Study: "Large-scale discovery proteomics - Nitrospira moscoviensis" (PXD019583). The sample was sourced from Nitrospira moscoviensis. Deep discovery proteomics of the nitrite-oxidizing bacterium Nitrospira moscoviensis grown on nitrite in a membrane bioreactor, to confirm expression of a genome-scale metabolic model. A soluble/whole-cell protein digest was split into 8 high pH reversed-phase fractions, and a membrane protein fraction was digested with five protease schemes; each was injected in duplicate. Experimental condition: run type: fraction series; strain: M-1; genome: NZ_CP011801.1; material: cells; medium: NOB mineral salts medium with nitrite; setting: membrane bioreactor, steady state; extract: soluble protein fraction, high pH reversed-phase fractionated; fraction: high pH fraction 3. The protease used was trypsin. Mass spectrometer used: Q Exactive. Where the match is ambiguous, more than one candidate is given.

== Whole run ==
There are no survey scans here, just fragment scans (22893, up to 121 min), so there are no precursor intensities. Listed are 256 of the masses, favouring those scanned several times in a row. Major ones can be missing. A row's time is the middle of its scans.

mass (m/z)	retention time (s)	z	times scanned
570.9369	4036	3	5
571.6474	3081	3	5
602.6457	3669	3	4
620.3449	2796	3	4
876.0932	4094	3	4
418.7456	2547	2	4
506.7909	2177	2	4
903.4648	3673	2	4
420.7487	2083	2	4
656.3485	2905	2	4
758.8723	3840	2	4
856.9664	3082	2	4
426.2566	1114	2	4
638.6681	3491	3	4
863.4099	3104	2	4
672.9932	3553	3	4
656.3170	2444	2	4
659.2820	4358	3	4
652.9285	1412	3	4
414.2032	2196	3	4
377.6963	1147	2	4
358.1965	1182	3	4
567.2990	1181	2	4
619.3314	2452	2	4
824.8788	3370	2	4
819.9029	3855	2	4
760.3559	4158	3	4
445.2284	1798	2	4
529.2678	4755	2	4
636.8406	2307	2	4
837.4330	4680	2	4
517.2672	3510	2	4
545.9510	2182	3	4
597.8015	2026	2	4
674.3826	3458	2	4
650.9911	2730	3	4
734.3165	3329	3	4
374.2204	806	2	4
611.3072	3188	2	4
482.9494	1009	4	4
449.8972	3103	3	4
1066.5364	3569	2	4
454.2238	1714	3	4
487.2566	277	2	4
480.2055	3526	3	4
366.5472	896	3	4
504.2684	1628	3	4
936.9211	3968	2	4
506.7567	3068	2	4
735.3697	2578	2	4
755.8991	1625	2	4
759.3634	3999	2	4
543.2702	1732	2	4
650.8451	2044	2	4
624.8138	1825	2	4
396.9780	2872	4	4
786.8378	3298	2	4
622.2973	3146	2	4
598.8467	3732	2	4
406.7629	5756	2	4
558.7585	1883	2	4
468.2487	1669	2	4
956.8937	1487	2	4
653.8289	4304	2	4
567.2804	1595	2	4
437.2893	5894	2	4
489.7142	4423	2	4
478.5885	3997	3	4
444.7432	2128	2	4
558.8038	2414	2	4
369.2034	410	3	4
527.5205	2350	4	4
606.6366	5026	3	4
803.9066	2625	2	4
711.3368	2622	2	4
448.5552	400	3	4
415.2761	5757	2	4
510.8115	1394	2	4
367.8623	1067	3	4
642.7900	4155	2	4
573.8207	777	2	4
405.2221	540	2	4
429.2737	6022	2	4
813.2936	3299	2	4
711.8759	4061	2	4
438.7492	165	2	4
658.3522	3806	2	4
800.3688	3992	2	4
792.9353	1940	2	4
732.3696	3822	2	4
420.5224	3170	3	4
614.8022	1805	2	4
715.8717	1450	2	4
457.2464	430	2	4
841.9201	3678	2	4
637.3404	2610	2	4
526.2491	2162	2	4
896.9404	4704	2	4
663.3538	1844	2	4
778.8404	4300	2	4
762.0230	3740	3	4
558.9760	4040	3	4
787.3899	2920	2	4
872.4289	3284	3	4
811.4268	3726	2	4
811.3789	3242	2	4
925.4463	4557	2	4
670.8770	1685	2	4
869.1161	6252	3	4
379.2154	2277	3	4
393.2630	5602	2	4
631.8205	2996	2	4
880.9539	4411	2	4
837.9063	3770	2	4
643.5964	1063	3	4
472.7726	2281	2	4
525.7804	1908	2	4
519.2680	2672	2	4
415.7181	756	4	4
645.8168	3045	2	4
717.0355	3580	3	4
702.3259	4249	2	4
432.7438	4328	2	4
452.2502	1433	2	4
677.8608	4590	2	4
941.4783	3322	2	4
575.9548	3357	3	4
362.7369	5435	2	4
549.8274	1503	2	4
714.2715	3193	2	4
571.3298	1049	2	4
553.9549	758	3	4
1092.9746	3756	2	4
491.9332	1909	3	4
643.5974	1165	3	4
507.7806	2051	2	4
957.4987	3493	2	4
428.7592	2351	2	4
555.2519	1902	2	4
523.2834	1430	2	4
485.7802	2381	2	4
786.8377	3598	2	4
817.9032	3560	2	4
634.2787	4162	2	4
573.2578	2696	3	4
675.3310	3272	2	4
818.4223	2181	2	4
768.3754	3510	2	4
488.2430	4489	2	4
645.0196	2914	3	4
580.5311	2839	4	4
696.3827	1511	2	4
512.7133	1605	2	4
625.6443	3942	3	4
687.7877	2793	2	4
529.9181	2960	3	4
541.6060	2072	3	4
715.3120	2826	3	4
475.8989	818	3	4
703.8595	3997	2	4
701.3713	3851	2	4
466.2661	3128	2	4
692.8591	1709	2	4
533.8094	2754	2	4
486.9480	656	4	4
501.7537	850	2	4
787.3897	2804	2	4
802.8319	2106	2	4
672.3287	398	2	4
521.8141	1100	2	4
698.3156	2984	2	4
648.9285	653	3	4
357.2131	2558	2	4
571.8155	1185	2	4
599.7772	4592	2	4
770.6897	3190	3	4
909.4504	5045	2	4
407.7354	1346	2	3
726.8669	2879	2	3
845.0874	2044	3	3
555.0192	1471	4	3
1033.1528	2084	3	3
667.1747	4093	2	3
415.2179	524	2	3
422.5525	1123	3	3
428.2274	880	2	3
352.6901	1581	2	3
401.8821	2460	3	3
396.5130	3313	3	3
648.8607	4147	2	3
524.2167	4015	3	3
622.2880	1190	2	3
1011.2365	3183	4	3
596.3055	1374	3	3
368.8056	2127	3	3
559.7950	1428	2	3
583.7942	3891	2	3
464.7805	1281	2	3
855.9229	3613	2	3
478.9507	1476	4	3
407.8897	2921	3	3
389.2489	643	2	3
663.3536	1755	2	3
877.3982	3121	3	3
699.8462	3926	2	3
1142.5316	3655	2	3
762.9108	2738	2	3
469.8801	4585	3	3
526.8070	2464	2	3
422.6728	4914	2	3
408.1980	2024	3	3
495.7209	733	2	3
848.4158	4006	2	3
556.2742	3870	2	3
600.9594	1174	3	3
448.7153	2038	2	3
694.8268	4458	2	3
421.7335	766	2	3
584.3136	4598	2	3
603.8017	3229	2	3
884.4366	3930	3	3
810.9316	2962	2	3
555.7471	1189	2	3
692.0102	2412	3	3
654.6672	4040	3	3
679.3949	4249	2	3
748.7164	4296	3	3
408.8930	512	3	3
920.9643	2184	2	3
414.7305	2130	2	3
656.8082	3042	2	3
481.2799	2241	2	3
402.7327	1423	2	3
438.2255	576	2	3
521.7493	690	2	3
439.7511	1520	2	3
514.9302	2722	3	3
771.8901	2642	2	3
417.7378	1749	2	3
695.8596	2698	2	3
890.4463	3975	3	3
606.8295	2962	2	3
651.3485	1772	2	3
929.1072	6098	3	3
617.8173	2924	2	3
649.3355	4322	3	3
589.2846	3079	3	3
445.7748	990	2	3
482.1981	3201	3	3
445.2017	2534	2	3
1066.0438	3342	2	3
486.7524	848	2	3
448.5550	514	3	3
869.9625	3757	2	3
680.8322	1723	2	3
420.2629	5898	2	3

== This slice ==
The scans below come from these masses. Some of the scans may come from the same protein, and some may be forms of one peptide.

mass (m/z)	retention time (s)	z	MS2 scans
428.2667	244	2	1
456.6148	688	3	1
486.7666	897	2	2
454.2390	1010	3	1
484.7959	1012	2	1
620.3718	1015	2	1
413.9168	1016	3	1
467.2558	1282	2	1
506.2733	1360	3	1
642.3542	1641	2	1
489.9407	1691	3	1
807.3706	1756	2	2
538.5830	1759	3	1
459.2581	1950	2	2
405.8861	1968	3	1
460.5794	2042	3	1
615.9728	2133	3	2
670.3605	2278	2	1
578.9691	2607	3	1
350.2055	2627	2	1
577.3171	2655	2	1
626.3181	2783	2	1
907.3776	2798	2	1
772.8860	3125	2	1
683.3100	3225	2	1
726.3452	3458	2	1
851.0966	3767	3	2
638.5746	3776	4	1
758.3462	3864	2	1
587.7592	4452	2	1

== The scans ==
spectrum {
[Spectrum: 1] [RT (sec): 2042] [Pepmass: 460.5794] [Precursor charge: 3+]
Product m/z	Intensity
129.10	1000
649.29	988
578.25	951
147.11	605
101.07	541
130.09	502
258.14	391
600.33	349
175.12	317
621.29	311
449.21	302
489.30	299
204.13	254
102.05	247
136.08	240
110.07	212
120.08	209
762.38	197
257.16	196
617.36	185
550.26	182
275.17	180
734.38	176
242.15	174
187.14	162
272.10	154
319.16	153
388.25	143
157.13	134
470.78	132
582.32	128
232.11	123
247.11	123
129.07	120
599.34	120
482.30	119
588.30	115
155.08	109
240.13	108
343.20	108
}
Interpreted peaks: -
Putative peptide: unassigned

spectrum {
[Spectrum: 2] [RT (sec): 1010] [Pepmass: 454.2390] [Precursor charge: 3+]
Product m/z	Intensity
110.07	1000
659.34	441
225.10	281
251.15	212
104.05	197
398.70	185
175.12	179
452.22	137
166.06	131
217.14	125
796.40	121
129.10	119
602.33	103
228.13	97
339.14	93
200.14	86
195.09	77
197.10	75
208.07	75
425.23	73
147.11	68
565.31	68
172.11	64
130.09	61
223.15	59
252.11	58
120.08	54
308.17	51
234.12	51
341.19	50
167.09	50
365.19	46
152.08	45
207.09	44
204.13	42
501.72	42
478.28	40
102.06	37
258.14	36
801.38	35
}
Interpreted peaks: 175.12 = y1, 602.33 = y6, 659.34 = y7, 796.40 = y8, 398.70 = y8^2, 425.23 = y12^3, 225.10 = b2, 339.14 = b3, 452.22 = b4, 565.31 = b5, 207.09 = b2-H2O, 197.10 = a2, 167.09 = internal HG-CO, 195.09 = internal HG, 200.14 = internal NL-CO, 223.15 = internal IH-CO, 228.13 = internal NL, 251.15 = internal IH, 252.11 = internal HN, 308.17 = internal IHG, 365.19 = internal HNL, 478.28 = internal HNLI, 102.06 = imm E, 110.07 = imm H
Putative peptide: SHNLIHGGGAIER
How sure: 0.99
From: Glycosyltransferase 2-like domain-containing protein (NITMOv2_3506, A0A0K2GG16)

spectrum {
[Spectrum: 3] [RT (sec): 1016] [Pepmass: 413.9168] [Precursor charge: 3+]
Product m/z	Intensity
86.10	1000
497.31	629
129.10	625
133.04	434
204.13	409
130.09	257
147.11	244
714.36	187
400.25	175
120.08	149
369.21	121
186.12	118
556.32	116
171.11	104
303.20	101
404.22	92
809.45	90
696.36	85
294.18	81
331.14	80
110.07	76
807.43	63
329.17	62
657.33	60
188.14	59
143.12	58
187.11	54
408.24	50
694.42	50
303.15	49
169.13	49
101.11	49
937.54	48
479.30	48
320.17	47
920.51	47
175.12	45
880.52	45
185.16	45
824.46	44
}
Interpreted peaks: 147.11 = y1, 204.13 = y2, 303.20 = y3, 556.32 = y10^2, 824.46 = b7, 937.54 = b8, 129.10 = y1-H2O, 130.09 = y1-NH3, 186.12 = y2-H2O, 187.11 = y2-NH3, 807.43 = b7-NH3, 404.22 = b7-NH3^2, 920.51 = b8-NH3, 101.11 = a1, 408.24 = p-NH3^3, 86.10 = imm L/I
Putative peptide: KDERPVVLVGK
How sure: 0.99
From: Probable cytosol aminopeptidase (pepA, A0A0K2G6Y2)

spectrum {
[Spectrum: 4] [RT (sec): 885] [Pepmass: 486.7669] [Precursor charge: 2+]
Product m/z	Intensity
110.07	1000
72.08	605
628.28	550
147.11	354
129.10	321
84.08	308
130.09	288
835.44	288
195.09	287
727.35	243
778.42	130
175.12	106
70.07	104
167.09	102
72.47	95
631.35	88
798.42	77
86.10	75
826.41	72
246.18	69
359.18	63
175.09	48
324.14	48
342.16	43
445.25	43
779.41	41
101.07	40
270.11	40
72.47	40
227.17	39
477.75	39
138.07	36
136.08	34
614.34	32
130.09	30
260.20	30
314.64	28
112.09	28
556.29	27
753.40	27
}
Interpreted peaks: 147.11 = y1, 246.18 = y2, 614.34 = y6, 359.18 = b3, 628.28 = b6, 314.64 = b6^2, 727.35 = b7, 826.41 = b8, 129.10 = y1-H2O, 130.09 = y1-NH3, 342.16 = b3-NH3, 175.09 = a2, 798.42 = a8, 270.11 = internal PGD, 70.07 = imm P, 72.08 = imm V, 84.08 = imm K-NH3, 112.09 = imm R-NH3
Putative peptide: AMRPGDVVK
How sure: 0.99
From: Probable cytosol aminopeptidase (pepA, A0A0K2G6Y2)
Apparently also in the isolation window: HGFSVAQAR, charge 2, m/z 486.75; its peaks: 175.12 = y1, 195.09 = b2, 445.25 = y4, 631.35 = y6, 778.42 = y7, 835.44 = y8

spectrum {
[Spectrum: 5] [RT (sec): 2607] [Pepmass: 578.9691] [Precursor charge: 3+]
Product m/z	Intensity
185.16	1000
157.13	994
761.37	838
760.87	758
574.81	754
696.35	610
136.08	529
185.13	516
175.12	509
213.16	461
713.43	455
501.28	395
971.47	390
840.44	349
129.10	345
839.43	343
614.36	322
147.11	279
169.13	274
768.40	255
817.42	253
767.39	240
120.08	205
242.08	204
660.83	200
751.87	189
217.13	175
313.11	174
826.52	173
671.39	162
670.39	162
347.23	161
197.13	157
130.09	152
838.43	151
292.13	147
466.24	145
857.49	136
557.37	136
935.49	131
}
Interpreted peaks: 147.11 = y1, 557.37 = y5, 129.10 = y1-H2O, 130.09 = y1-NH3, 840.44 = y8-H2O
Putative peptide: IDIHQAQADDAPVITK
How sure: 0.60
Alternative assignments: KARAAGPQDFQSMTVK - 0.05
From: Putative Acetyltransferase, GNAT family (NITMOv2_2034, A0A0K2GBX2), if the peptide is right

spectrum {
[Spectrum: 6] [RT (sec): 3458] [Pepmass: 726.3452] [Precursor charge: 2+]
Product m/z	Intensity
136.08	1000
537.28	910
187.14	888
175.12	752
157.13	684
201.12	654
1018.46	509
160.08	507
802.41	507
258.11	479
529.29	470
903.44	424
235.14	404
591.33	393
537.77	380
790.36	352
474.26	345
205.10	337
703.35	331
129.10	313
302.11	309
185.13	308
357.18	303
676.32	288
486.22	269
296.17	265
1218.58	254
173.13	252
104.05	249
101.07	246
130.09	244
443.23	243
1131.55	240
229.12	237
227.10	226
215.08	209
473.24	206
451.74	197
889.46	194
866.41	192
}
Interpreted peaks: 175.12 = y1, 474.26 = y4, 676.32 = y6, 790.36 = y7, 903.44 = y8, 1018.46 = y9, 1131.55 = y10, 1218.58 = y11, 443.23 = y8-H2O^2, 215.08 = b2-H2O, 302.11 = b3-H2O, 205.10 = a2, 104.05 = imm M
Putative peptide: MTSLDLNSDLGER with an M+1 precursor
How sure: 0.99
From: Putative lactam utilization protein, UPF0271 family (ybgL, A0A0K2GCE1)

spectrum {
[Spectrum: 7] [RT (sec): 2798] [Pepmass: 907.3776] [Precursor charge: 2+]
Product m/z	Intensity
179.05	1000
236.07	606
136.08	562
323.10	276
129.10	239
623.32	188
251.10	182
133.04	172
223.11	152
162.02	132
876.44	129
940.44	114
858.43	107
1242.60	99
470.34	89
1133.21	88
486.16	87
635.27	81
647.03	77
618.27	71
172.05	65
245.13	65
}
Interpreted peaks: 179.05 = y1, 236.07 = y2, 323.10 = y3, 486.16 = y4, 635.27 = b5, 876.44 = b7, 858.43 = b7-H2O, 223.11 = internal YS-CO, 251.10 = internal YS, 133.04 = imm C(cam), 136.08 = imm Y
Putative peptide: FDKEDKLSDYSYSGC[Carbamidomethyl]
How sure: 0.90
From: Lipoprotein (NITMOv2_0409, A0A0K2G7D5)

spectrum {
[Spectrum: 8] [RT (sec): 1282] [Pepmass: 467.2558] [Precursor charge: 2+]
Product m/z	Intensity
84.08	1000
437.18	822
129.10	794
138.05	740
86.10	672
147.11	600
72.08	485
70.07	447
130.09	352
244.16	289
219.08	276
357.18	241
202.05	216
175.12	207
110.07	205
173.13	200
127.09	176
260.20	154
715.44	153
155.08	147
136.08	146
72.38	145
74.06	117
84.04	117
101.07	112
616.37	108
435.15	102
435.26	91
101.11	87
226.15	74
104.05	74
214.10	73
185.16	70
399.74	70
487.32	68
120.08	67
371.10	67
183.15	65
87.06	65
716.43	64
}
Interpreted peaks: 147.11 = y1, 260.20 = y2, 487.32 = y4, 244.16 = y4^2, 616.37 = y5, 715.44 = y6, 219.08 = b2, 129.10 = y1-H2O, 130.09 = y1-NH3, 155.08 = b2-CH4SO, 435.26 = p-CH4SO^2, 357.18 = internal VEQ, 72.08 = imm V, 84.04 = imm E-H2O, 84.08 = imm K-NH3, 86.10 = imm L/I, 101.07 = imm Q, 101.11 = imm K, 104.05 = imm M
Putative peptide: AM[Oxidation]VEQVLK
How sure: 0.99
From: 3-oxoacyl-[acyl-carrier-protein] reductase (fabG, A0A0K2G836)

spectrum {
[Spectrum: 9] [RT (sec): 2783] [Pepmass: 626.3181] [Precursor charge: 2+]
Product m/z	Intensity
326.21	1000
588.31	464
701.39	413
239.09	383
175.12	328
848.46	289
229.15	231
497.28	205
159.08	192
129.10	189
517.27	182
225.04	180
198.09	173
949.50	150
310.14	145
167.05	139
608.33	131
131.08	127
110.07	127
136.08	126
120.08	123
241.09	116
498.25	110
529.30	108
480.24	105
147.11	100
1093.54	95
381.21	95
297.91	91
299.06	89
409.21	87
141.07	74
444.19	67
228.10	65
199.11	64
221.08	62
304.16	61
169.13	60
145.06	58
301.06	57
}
Interpreted peaks: 175.12 = y1, 304.16 = y2, 517.27 = y4, 588.31 = y5, 701.39 = y6, 848.46 = y7, 949.50 = y8, 159.08 = b2, 141.07 = b2-H2O, 198.09 = b3-H2O, 131.08 = a2, 120.08 = imm F
Putative peptide: ASGSTFLANVER
How sure: 0.99
From: Polymerase nucleotidyl transferase domain-containing protein (NITMOv2_0578, A0A0K2G834)

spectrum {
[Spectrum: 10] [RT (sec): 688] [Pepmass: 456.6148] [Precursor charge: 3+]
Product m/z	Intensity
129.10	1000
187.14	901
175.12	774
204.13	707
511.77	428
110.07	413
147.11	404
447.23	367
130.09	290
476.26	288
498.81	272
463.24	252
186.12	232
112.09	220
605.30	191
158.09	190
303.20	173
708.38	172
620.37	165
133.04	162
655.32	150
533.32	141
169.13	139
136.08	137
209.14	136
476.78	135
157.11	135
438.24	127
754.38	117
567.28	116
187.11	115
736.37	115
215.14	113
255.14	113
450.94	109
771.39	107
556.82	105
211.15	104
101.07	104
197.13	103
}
Compared with scan 3, the neutral mass is about 128.09 Da heavier. Shared peaks include that scan's y1, y2 and y3. Moved by the same mass, divided by the ion's charge: scan 3's y10^2 to 620.37 (y11^2 here).
Interpreted peaks: 147.11 = y1, 204.13 = y2, 303.20 = y3, 498.81 = y9^2, 620.37 = y11^2, 129.10 = b2^2, 476.78 = b8^2, 533.32 = b9^2, 130.09 = y1-NH3, 186.12 = y2-H2O, 187.11 = y2-NH3, 450.94 = p-NH3^3, 112.09 = imm R-NH3
Putative peptide: KKDERPVVLVGK
How sure: 0.99
From: Probable cytosol aminopeptidase (pepA, A0A0K2G6Y2)

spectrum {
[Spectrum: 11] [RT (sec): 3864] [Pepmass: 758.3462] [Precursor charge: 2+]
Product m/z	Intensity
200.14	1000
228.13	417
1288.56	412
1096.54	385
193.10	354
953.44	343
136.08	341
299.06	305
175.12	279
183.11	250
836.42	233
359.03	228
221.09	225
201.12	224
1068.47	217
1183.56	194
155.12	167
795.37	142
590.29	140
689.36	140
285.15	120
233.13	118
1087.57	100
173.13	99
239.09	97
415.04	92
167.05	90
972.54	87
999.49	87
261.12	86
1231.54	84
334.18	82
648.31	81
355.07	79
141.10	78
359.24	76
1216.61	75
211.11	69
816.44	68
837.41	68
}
Interpreted peaks: 175.12 = y1, 359.24 = y3, 648.31 = y5, 795.37 = y6, 953.44 = y8, 1068.47 = y9, 1231.54 = y10, 1288.56 = y11, 228.13 = b2, 285.15 = b3, 211.11 = b2-NH3, 200.14 = a2, 136.08 = imm Y
Putative peptide: NIGYDGTFC[Carbamidomethyl]ELAR
How sure: 0.99
From: Glycosyltransferase 2-like domain-containing protein (NITMOv2_3506, A0A0K2GG16)
Apparently also in the isolation window: GYISPYFVTNAER, charge 2, m/z 758.87; its peaks: 221.09 = b2, 334.18 = b3, 590.29 = y5, 689.36 = y6, 836.42 = y7, 1096.54 = y9, 1183.56 = y10

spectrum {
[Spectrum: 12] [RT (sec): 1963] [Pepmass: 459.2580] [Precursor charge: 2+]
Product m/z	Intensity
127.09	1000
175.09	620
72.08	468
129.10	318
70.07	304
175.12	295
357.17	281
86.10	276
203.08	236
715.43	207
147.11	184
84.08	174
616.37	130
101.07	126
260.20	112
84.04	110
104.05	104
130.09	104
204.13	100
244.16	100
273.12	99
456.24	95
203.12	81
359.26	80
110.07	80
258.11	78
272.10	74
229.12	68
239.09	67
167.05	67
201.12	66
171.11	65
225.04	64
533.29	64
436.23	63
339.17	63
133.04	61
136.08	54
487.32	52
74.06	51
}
Compared with scan 8, the neutral mass is about 16.00 Da lighter. Shared peaks include scan 8's y1, y2, y4, y4^2, y5 and y6. Shifted by that mass: scan 8's b2 to 203.08.
Interpreted peaks: 147.11 = y1, 260.20 = y2, 359.26 = y3, 487.32 = y4, 244.16 = y4^2, 616.37 = y5, 715.43 = y6, 203.08 = b2, 129.10 = y1-H2O, 130.09 = y1-NH3, 175.09 = a2, 201.12 = internal VE-CO, 229.12 = internal VE, 258.11 = internal EQ, 339.17 = internal VEQ-H2O, 357.17 = internal VEQ, 456.24 = internal VEQV, 72.08 = imm V, 84.04 = imm E-H2O, 84.08 = imm K-NH3, 86.10 = imm L/I, 101.07 = imm Q, 104.05 = imm M
Putative peptide: AMVEQVLK
How sure: 0.99
From: 3-oxoacyl-[acyl-carrier-protein] reductase (fabG, A0A0K2G836)

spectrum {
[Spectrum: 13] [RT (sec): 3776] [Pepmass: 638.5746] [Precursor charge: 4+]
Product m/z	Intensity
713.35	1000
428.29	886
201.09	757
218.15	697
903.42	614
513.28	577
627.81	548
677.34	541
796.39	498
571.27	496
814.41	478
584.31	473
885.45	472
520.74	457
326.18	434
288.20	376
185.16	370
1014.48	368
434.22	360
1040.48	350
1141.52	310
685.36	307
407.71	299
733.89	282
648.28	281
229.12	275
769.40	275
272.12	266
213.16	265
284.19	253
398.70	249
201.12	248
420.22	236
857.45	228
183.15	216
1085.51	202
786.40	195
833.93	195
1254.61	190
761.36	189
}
Interpreted peaks: 218.15 = y2, 428.29 = y4, 903.42 = y8, 1040.48 = y9, 520.74 = y9^2, 1141.52 = y10, 571.27 = y10^2, 1254.61 = y11, 627.81 = y11^2, 677.34 = y12^2, 733.89 = y13^2, 769.40 = y14^2, 833.93 = y15^2, 513.28 = b5, 584.31 = b6, 713.35 = b7, 814.41 = b8, 407.71 = b8^2, 885.45 = b9, 1014.48 = b10, 1085.51 = b11, 201.12 = y2-NH3, 796.39 = b8-H2O, 398.70 = b8-H2O^2, 434.22 = b9-H2O^2, 685.36 = a7, 786.40 = a8, 857.45 = a9, 185.16 = internal LV-CO, 201.09 = internal EA, 213.16 = internal LV, 229.12 = internal VE, 272.12 = internal AEA, 284.19 = internal ALV
Putative peptide: AGRVEAETAEALVLTHC[Carbamidomethyl]EGEPLAK
How sure: 0.99
From: Probable cytosol aminopeptidase (pepA, A0A0K2G6Y2)

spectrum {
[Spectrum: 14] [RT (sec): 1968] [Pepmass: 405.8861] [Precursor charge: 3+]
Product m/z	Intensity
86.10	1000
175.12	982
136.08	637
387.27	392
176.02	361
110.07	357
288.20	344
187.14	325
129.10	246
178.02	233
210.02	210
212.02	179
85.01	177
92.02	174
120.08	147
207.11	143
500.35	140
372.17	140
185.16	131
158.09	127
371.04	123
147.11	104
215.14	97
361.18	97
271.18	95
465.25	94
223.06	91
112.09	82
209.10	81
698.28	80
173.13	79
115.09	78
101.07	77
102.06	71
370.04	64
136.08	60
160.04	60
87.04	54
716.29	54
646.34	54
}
Interpreted peaks: 175.12 = y1, 288.20 = y2, 387.27 = y3, 500.35 = y4, 372.17 = b3, 716.29 = b7, 158.09 = y1-NH3, 271.18 = y2-NH3, 698.28 = b7-H2O, 207.11 = a2, 187.14 = internal TL-CO, 209.10 = internal HA, 215.14 = internal TL, 86.10 = imm L/I, 110.07 = imm H, 112.09 = imm R-NH3, 136.08 = imm Y
Putative peptide: AYHADGTLVLR
How sure: 0.99
From: Putative lactam utilization protein, UPF0271 family (ybgL, A0A0K2GCE1)

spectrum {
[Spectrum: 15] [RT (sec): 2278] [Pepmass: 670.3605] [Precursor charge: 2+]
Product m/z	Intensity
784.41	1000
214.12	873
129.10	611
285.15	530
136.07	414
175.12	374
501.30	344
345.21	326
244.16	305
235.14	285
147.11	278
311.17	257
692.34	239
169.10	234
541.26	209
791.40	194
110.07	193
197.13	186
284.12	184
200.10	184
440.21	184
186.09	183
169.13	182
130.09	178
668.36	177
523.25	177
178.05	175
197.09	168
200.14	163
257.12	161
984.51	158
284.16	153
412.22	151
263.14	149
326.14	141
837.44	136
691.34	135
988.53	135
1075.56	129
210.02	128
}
Interpreted peaks: 147.11 = y1, 244.16 = y2, 345.21 = y3, 501.30 = y5, 784.41 = y8, 214.12 = b2, 285.15 = b3, 129.10 = y1-H2O, 130.09 = y1-NH3, 197.09 = b2-NH3, 257.12 = internal NAA, 284.12 = internal PAD, 440.21 = internal PADGV, 541.26 = internal PADGVT
Putative peptide: VNAASLPADGVTPK
How sure: 0.99
From: Uncharacterized protein (NITMOv2_1741, A0A0K2GB14)

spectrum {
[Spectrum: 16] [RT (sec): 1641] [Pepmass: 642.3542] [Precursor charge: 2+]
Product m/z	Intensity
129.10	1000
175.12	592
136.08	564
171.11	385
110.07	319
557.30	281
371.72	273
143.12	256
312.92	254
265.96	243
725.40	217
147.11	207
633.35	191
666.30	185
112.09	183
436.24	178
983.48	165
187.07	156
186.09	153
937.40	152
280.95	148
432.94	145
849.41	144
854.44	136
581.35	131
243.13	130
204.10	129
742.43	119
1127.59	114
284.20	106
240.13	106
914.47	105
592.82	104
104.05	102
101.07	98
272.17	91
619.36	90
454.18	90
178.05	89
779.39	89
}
Interpreted peaks: 175.12 = y1, 742.43 = y7, 371.72 = y7^2, 436.24 = y8^2, 557.30 = y10^2, 592.82 = y11^2, 171.11 = b2, 284.20 = b3, 581.35 = y5-NH3, 725.40 = y7-NH3, 854.44 = y8-NH3, 983.48 = y9-NH3, 143.12 = a2, 633.35 = p-H2O^2, 112.09 = imm R-NH3
Putative peptide: VALEEGSPGLRR
How sure: 0.99
From: Probable DNA ligase (lig, A0A0K2GHU0)

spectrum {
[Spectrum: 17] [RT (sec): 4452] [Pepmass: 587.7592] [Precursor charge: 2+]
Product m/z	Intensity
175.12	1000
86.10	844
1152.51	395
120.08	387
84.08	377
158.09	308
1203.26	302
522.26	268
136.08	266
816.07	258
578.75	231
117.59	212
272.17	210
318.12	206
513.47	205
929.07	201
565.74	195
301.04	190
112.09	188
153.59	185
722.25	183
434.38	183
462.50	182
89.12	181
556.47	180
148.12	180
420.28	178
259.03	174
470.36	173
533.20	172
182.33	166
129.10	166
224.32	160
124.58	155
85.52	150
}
Interpreted peaks: -
Putative peptide: none found

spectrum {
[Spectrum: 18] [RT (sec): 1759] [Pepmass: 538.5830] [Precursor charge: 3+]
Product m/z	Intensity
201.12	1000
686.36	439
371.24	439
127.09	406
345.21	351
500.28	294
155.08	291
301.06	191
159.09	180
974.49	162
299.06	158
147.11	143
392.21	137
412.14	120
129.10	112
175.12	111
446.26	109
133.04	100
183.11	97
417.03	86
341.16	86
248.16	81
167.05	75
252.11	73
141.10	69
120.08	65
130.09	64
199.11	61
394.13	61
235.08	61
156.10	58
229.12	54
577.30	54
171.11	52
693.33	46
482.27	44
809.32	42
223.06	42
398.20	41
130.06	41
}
Interpreted peaks: 147.11 = y1, 248.16 = y2, 345.21 = y3, 446.26 = y4, 577.30 = y5, 974.49 = y9, 229.12 = b2, 129.10 = y1-H2O, 130.09 = y1-NH3, 201.12 = a2, 398.20 = internal PSNV, 412.14 = internal C[Carbamidomethyl]NH, 133.04 = imm C(cam)
Putative peptide: DLC[Carbamidomethyl]NHPSNVMTPTK
How sure: 0.99
From: Probable cytosol aminopeptidase (pepA, A0A0K2G6Y2)

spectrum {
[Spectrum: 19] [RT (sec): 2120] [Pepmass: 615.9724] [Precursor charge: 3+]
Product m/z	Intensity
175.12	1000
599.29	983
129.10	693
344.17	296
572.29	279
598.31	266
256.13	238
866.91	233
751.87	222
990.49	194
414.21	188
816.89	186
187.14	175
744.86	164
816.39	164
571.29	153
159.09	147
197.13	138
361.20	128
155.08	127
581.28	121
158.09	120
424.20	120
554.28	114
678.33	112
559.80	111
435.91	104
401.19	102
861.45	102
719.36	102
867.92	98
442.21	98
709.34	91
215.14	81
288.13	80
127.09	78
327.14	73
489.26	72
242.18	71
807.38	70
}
Interpreted peaks: 175.12 = y1, 719.36 = y7, 571.29 = y10^2, 678.33 = y12^2, 751.87 = y13^2, 816.39 = y14^2, 866.91 = y15^2, 215.14 = b2, 861.45 = b7, 990.49 = b8, 158.09 = y1-NH3, 807.38 = y14-H2O^2, 197.13 = b2-H2O, 187.14 = a2, 816.89 = y14^2 13C
Putative peptide: ITEFVDREHGIASTDR
How sure: 0.99
From: Glycosyltransferase 2-like domain-containing protein (NITMOv2_3506, A0A0K2GG16)

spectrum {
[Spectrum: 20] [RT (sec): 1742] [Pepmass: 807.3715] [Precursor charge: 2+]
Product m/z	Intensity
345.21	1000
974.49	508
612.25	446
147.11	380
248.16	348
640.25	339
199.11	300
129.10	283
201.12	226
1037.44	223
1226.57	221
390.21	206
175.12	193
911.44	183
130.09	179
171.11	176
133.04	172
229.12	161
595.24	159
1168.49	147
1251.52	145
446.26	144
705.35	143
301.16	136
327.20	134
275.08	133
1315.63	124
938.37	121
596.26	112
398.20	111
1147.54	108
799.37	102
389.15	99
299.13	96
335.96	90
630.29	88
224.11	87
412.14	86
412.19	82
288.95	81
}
Same neutral mass as scan 18, in a different charge state and at about the same time. The peaks in common include that scan's b2, y1, y2, y3, y4 and y9.
Interpreted peaks: 147.11 = y1, 248.16 = y2, 345.21 = y3, 446.26 = y4, 974.49 = y9, 229.12 = b2, 389.15 = b3, 640.25 = b5, 938.37 = b8, 1037.44 = b9, 1168.49 = b10, 129.10 = y1-H2O, 130.09 = y1-NH3, 327.20 = y3-H2O, 1251.52 = b11-H2O, 201.12 = a2, 612.25 = a5, 171.11 = internal TP-CO, 199.11 = internal TP, 275.08 = internal C[Carbamidomethyl]N, 299.13 = internal PSN, 398.20 = internal PSNV, 412.14 = internal C[Carbamidomethyl]NH, 630.29 = internal PSNVMT, 133.04 = imm C(cam)
Putative peptide: DLC[Carbamidomethyl]NHPSNVMTPTK
How sure: 0.99
From: Probable cytosol aminopeptidase (pepA, A0A0K2G6Y2)

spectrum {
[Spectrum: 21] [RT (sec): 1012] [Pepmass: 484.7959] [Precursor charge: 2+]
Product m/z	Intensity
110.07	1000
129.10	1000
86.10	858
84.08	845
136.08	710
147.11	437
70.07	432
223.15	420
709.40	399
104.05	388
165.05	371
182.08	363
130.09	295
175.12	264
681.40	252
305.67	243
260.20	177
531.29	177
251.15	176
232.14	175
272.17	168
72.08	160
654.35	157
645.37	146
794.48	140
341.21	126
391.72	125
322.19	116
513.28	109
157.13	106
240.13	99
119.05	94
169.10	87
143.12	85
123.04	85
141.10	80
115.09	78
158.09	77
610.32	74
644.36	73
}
Interpreted peaks: 147.11 = y1, 260.20 = y2, 513.28 = b5, 610.32 = b6, 305.67 = b6^2, 709.40 = b7, 129.10 = y1-H2O, 130.09 = y1-NH3, 143.12 = a2, 681.40 = a7, 70.07 = imm P, 72.08 = imm V, 84.08 = imm K-NH3, 86.10 = imm L/I
Putative peptide: GLRGEPVIK
How sure: 0.99
From: Polymerase nucleotidyl transferase domain-containing protein (NITMOv2_0578, A0A0K2G834)

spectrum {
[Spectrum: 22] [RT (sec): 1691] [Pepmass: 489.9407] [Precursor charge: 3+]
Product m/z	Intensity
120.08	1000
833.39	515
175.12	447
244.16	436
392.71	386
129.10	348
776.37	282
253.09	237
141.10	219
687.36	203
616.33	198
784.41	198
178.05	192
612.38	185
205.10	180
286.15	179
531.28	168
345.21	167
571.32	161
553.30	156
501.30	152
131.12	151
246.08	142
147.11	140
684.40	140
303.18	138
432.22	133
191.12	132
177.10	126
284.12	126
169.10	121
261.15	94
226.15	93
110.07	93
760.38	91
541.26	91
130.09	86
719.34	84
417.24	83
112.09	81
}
Relative to scan 15, this peptide measures about 128.09 Da heavier. The peaks in common include scan 15's y1, y2, y3, y5 and y8.
Interpreted peaks: 147.11 = y1, 244.16 = y2, 345.21 = y3, 501.30 = y5, 616.33 = y6, 687.36 = y7, 784.41 = y8, 392.71 = y8^2, 571.32 = b6, 684.40 = b7, 129.10 = y1-H2O, 130.09 = y1-NH3, 226.15 = y2-H2O, 553.30 = b6-H2O, 284.12 = internal PAD, 541.26 = internal PADGVT
Putative peptide: KVNAASLPADGVTPK
How sure: 0.99
From: Uncharacterized protein (NITMOv2_1741, A0A0K2GB14)
Apparently also in the isolation window: FGGGMVEGAR, charge 2, m/z 490.73; its peaks: 175.12 = y1, 205.10 = b2, 303.18 = y3, 432.22 = y4, 531.28 = y5, 719.34 = y7, 776.37 = y8, 833.39 = y9

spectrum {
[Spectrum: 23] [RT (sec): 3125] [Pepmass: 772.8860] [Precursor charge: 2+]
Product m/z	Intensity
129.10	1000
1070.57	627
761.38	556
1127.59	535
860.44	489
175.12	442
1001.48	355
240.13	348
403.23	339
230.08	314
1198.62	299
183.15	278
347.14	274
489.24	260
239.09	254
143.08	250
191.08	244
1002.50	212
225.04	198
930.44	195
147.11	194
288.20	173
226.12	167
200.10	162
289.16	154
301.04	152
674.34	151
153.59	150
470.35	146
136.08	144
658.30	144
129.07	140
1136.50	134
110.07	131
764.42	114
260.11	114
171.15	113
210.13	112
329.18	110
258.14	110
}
Interpreted peaks: 175.12 = y1, 403.23 = y3, 674.34 = y6, 761.38 = y7, 860.44 = y8, 1070.57 = y10, 1127.59 = y11, 1198.62 = y12, 347.14 = b3, 191.08 = a2, 226.12 = internal AGP
Putative peptide: SMQAGPIVSGVDVER
How sure: 0.99
From: Uncharacterized protein (NITMOv2_3807, A0A0K2GHT8)

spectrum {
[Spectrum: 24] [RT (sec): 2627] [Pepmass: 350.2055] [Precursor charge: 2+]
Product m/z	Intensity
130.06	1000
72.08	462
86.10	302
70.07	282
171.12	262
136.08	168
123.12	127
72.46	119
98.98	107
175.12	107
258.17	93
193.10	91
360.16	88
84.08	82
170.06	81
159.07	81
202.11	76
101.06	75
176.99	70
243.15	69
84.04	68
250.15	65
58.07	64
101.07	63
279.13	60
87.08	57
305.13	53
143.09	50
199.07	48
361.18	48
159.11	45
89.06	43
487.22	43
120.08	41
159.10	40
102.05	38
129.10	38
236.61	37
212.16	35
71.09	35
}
Interpreted peaks: 129.10 = y1-H2O, 70.07 = imm P, 72.08 = imm V, 84.08 = imm K-NH3
Putative peptide: TVSAPPK
How sure: 0.25
From: Flagellar biosynthesis protein FlhF (NITMOv2_2194, A0A0K2GCC7), if the peptide is right

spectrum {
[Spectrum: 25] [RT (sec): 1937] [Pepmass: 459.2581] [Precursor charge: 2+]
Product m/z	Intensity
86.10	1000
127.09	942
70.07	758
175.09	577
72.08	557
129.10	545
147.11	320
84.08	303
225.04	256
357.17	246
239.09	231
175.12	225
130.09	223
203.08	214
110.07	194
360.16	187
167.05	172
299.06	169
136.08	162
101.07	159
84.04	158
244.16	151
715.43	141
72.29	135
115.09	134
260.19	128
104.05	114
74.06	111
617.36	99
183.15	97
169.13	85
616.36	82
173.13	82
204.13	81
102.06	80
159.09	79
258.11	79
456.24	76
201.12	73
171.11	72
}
The same precursor as scan 12 and at about the same time. Recurring here: that scan's b2, y1, y2, y4^2, y5 and y6.
Interpreted peaks: 147.11 = y1, 260.19 = y2, 244.16 = y4^2, 616.36 = y5, 715.43 = y6, 203.08 = b2, 129.10 = y1-H2O, 130.09 = y1-NH3, 175.09 = a2, 357.17 = internal VEQ, 456.24 = internal VEQV, 72.08 = imm V, 84.04 = imm E-H2O, 84.08 = imm K-NH3, 86.10 = imm L/I, 101.07 = imm Q, 102.06 = imm E, 104.05 = imm M
Putative peptide: AMVEQVLK
How sure: 0.98
From: 3-oxoacyl-[acyl-carrier-protein] reductase (fabG, A0A0K2G836)

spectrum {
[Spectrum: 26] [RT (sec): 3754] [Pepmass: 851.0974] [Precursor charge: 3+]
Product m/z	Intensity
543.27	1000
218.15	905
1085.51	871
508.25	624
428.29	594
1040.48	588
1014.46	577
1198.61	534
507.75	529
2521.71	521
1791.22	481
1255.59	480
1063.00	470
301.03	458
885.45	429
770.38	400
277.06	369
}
Same neutral mass as scan 13, in a different charge state and at about the same time. Shared peaks include scan 13's b9, b11, y2, y4 and y9.
Interpreted peaks: 218.15 = y2, 428.29 = y4, 1040.48 = y9, 885.45 = b9, 507.75 = b10^2, 1085.51 = b11, 543.27 = b11^2, 1198.61 = b12, 508.25 = b10^2 13C
Putative peptide: AGRVEAETAEALVLTHC[Carbamidomethyl]EGEPLAK
How sure: 0.90
From: Probable cytosol aminopeptidase (pepA, A0A0K2G6Y2)

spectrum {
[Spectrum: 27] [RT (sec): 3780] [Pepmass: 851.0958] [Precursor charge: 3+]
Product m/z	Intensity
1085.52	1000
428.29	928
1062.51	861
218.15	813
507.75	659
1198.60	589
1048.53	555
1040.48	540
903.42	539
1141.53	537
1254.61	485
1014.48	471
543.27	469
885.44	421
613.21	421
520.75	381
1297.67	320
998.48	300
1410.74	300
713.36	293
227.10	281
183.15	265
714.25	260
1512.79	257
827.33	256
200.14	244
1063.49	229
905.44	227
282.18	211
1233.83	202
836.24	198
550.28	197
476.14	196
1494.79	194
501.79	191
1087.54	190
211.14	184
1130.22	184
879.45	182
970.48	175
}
Same neutral mass as scan 13, in a different charge state and at about the same time. The peaks in common include scan 13's b11, y2, y4, y8, y9, y9^2, y10 and y11.
Interpreted peaks: 218.15 = y2, 428.29 = y4, 903.42 = y8, 1040.48 = y9, 520.75 = y9^2, 1141.53 = y10, 1254.61 = y11, 713.36 = b7, 885.44 = b9, 1014.48 = b10, 507.75 = b10^2, 1085.52 = b11, 543.27 = b11^2, 1198.60 = b12, 1297.67 = b13, 1410.74 = b14, 1062.51 = b20^2, 200.14 = y2-H2O, 1494.79 = b15-NH3, 183.15 = internal PL-CO, 211.14 = internal PL, 227.10 = internal EP, 282.18 = internal PLA, 476.14 = internal C[Carbamidomethyl]EGE
Putative peptide: AGRVEAETAEALVLTHC[Carbamidomethyl]EGEPLAK
How sure: 0.90
From: Probable cytosol aminopeptidase (pepA, A0A0K2G6Y2)

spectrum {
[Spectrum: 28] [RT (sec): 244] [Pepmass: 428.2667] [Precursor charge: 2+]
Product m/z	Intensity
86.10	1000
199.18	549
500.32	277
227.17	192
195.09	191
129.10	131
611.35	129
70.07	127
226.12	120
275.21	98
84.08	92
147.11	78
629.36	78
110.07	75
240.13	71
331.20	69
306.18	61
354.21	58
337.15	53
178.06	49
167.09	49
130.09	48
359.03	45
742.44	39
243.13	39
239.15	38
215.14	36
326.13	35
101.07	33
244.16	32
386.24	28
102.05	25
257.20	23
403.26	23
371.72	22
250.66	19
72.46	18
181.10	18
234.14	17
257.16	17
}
Interpreted peaks: 147.11 = y1, 275.21 = y2, 403.26 = y3, 500.32 = y4, 250.66 = y4^2, 629.36 = y5, 742.44 = y6, 371.72 = y6^2, 227.17 = b2, 129.10 = y1-H2O, 130.09 = y1-NH3, 257.20 = y2-H2O, 386.24 = y3-NH3, 611.35 = y5-H2O, 306.18 = y5-H2O^2, 199.18 = a2, 215.14 = internal LE-CO, 226.12 = internal PQ, 243.13 = internal LE, 257.16 = internal QK, 354.21 = internal PQK, 70.07 = imm P, 84.08 = imm K-NH3, 86.10 = imm L/I, 101.07 = imm Q, 102.05 = imm E
Putative peptide: LLEPQKK
How sure: 0.99
From: 4Fe-4S ferredoxin-type domain-containing protein (NITMOv2_1135, A0A0K2G9B8)

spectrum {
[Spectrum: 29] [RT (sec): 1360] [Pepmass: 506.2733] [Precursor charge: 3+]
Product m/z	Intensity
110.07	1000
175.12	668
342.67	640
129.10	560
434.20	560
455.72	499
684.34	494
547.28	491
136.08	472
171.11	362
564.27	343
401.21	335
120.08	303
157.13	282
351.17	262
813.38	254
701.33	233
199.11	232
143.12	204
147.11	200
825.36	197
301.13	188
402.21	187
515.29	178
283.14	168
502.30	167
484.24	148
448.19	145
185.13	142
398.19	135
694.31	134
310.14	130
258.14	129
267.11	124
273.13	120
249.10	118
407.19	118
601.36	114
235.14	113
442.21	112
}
Interpreted peaks: 147.11 = y1, 502.30 = y5, 601.36 = y6, 402.21 = b4, 515.29 = b5, 129.10 = y1-H2O
Putative peptide: RASSLQDSAVAVNAK
How sure: 0.90
From: histidine kinase (NITMOv2_4092, A0A0K2GHZ9)

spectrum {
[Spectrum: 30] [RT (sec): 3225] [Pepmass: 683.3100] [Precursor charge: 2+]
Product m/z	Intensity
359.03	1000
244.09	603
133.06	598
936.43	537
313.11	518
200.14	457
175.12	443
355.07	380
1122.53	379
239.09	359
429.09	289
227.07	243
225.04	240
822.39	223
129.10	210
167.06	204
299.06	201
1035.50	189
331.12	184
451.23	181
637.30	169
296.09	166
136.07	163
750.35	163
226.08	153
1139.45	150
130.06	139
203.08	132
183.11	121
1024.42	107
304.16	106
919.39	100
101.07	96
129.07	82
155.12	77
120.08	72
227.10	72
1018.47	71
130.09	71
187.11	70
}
Interpreted peaks: 175.12 = y1, 304.16 = y2, 451.23 = y3, 637.30 = y4, 822.39 = y6, 936.43 = y7, 1035.50 = y8, 1122.53 = y9, 244.09 = b2, 331.12 = b3, 1018.47 = y8-NH3, 226.08 = b2-H2O, 227.07 = b2-NH3, 313.11 = b3-H2O, 187.11 = internal SV, 101.07 = imm Q, 120.08 = imm F
Putative peptide: DQSVNGQWFER
How sure: 0.99
From: Uncharacterized protein (NITMOv2_1741, A0A0K2GB14)

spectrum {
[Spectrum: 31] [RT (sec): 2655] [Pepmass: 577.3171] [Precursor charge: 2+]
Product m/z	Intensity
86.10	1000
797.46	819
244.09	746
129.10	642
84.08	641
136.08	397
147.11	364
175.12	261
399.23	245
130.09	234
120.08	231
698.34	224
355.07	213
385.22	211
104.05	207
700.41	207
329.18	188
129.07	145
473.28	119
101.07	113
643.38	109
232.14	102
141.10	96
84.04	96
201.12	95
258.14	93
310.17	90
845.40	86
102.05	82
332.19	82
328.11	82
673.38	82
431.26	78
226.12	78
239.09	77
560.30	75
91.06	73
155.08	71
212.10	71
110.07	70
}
Interpreted peaks: 175.12 = y1, 473.28 = y5, 643.38 = y7, 700.41 = y8, 797.46 = y9, 399.23 = y9^2, 129.07 = b2, 244.09 = b3, 385.22 = y4-NH3, 101.07 = a2, 155.08 = internal PG, 212.10 = internal PGG, 86.10 = imm L/I
Putative peptide: AGDLPGGIAAGVR
How sure: 0.99
From: TPM domain-containing protein (NITMOv2_4639, A0A0K2GJ90)

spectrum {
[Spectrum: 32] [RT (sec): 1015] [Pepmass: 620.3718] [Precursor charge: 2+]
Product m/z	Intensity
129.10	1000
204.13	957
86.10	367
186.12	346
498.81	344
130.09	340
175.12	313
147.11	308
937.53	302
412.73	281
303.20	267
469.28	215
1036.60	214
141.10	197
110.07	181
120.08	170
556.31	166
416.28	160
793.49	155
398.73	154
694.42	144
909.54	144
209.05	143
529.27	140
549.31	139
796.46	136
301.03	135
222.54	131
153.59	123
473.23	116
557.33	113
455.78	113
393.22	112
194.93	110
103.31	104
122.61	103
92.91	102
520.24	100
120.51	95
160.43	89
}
The same neutral mass as scan 3, in a different charge state and at about the same time. The peaks in common include that scan's b8, y1, y2, y3 and y10^2.
Interpreted peaks: 147.11 = y1, 204.13 = y2, 303.20 = y3, 416.28 = y4, 498.81 = y9^2, 556.31 = y10^2, 529.27 = b4, 412.73 = b7^2, 937.53 = b8, 469.28 = b8^2, 1036.60 = b9, 129.10 = y1-H2O, 130.09 = y1-NH3, 186.12 = y2-H2O, 86.10 = imm L/I
Putative peptide: KDERPVVLVGK
How sure: 0.99
From: Probable cytosol aminopeptidase (pepA, A0A0K2G6Y2)

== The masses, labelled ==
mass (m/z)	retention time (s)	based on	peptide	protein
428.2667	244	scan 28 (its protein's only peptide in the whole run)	LLEPQKK	4Fe-4S ferredoxin-type domain-containing protein (A0A0K2G9B8) (rests on one peptide)
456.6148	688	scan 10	KKDERPVVLVGK	pepA
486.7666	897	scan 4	AMRPGDVVK	pepA
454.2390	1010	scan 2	SHNLIHGGGAIER	Glycosyltransferase 2-like domain-containing protein (A0A0K2GG16)
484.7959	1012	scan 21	GLRGEPVIK	Polymerase nucleotidyl transferase domain-containing protein (A0A0K2G834)
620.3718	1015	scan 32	KDERPVVLVGK	pepA
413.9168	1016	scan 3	KDERPVVLVGK	pepA
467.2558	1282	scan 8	AM[Oxidation]VEQVLK	fabG
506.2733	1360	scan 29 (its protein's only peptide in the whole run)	RASSLQDSAVAVNAK	histidine kinase (A0A0K2GHZ9) (rests on one peptide)
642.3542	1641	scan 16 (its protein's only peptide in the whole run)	VALEEGSPGLRR	lig (rests on one peptide)
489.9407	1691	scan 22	KVNAASLPADGVTPK	Uncharacterized protein (A0A0K2GB14)
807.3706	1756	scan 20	DLC[Carbamidomethyl]NHPSNVMTPTK	pepA
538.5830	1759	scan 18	DLC[Carbamidomethyl]NHPSNVMTPTK	pepA
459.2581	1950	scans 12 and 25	AMVEQVLK	fabG
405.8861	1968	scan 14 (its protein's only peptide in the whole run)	AYHADGTLVLR	ybgL (rests on one peptide)
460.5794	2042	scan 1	no label	-
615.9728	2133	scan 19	ITEFVDREHGIASTDR	Glycosyltransferase 2-like domain-containing protein (A0A0K2GG16)
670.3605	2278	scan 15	VNAASLPADGVTPK	Uncharacterized protein (A0A0K2GB14)
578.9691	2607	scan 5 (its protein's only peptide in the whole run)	IDIHQAQADDAPVITK (uncertain)	Putative Acetyltransferase, GNAT family (A0A0K2GBX2), if the peptide is right (rests on one peptide)
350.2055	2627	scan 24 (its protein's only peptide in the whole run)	TVSAPPK (only a guess)	Flagellar biosynthesis protein FlhF (A0A0K2GCC7), if the peptide is right (rests on one peptide)
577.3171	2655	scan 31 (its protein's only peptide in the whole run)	AGDLPGGIAAGVR	TPM domain-containing protein (A0A0K2GJ90) (rests on one peptide)
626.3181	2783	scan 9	ASGSTFLANVER	Polymerase nucleotidyl transferase domain-containing protein (A0A0K2G834)
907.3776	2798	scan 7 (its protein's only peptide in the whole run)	FDKEDKLSDYSYSGC[Carbamidomethyl]	Lipoprotein (A0A0K2G7D5) (rests on one peptide)
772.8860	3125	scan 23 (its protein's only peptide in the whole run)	SMQAGPIVSGVDVER	Uncharacterized protein (A0A0K2GHT8) (rests on one peptide)
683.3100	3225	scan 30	DQSVNGQWFER	Uncharacterized protein (A0A0K2GB14)
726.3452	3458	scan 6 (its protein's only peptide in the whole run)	MTSLDLNSDLGER with an M+1 precursor	ybgL (rests on one peptide)
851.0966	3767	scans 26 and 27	AGRVEAETAEALVLTHC[Carbamidomethyl]EGEPLAK	pepA
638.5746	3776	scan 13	AGRVEAETAEALVLTHC[Carbamidomethyl]EGEPLAK	pepA
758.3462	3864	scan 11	NIGYDGTFC[Carbamidomethyl]ELAR	Glycosyltransferase 2-like domain-containing protein (A0A0K2GG16)
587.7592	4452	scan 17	no label	-

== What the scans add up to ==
- Scans 2, 11 and 19: 3 peptides of Glycosyltransferase 2-like domain-containing protein (NITMOv2_3506, A0A0K2GG16). These scans cover residues 73-85, 125-137 and 252-267 of its 341 residues.
- Scans 3, 4, 10, 13, 18, 20, 26, 27 and 32: 5 peptides of Probable cytosol aminopeptidase (pepA, A0A0K2G6Y2). These scans cover residues 10-33, 191-204, 259-270 and 331-339 of its 502 residues.
- Scans 6 and 14: 2 peptides of Putative lactam utilization protein, UPF0271 family (ybgL, A0A0K2GCE1). These scans cover residues 1-13 and 170-180 of its 252 residues.
- Scans 9 and 21: 2 peptides of Polymerase nucleotidyl transferase domain-containing protein (NITMOv2_0578, A0A0K2G834). These scans cover residues 4-12 and 93-104 of its 109 residues.
- Scans 15, 22 and 30: 3 peptides of Uncharacterized protein (NITMOv2_1741, A0A0K2GB14). These scans cover residues 128-138 and 150-164 of its 186 residues.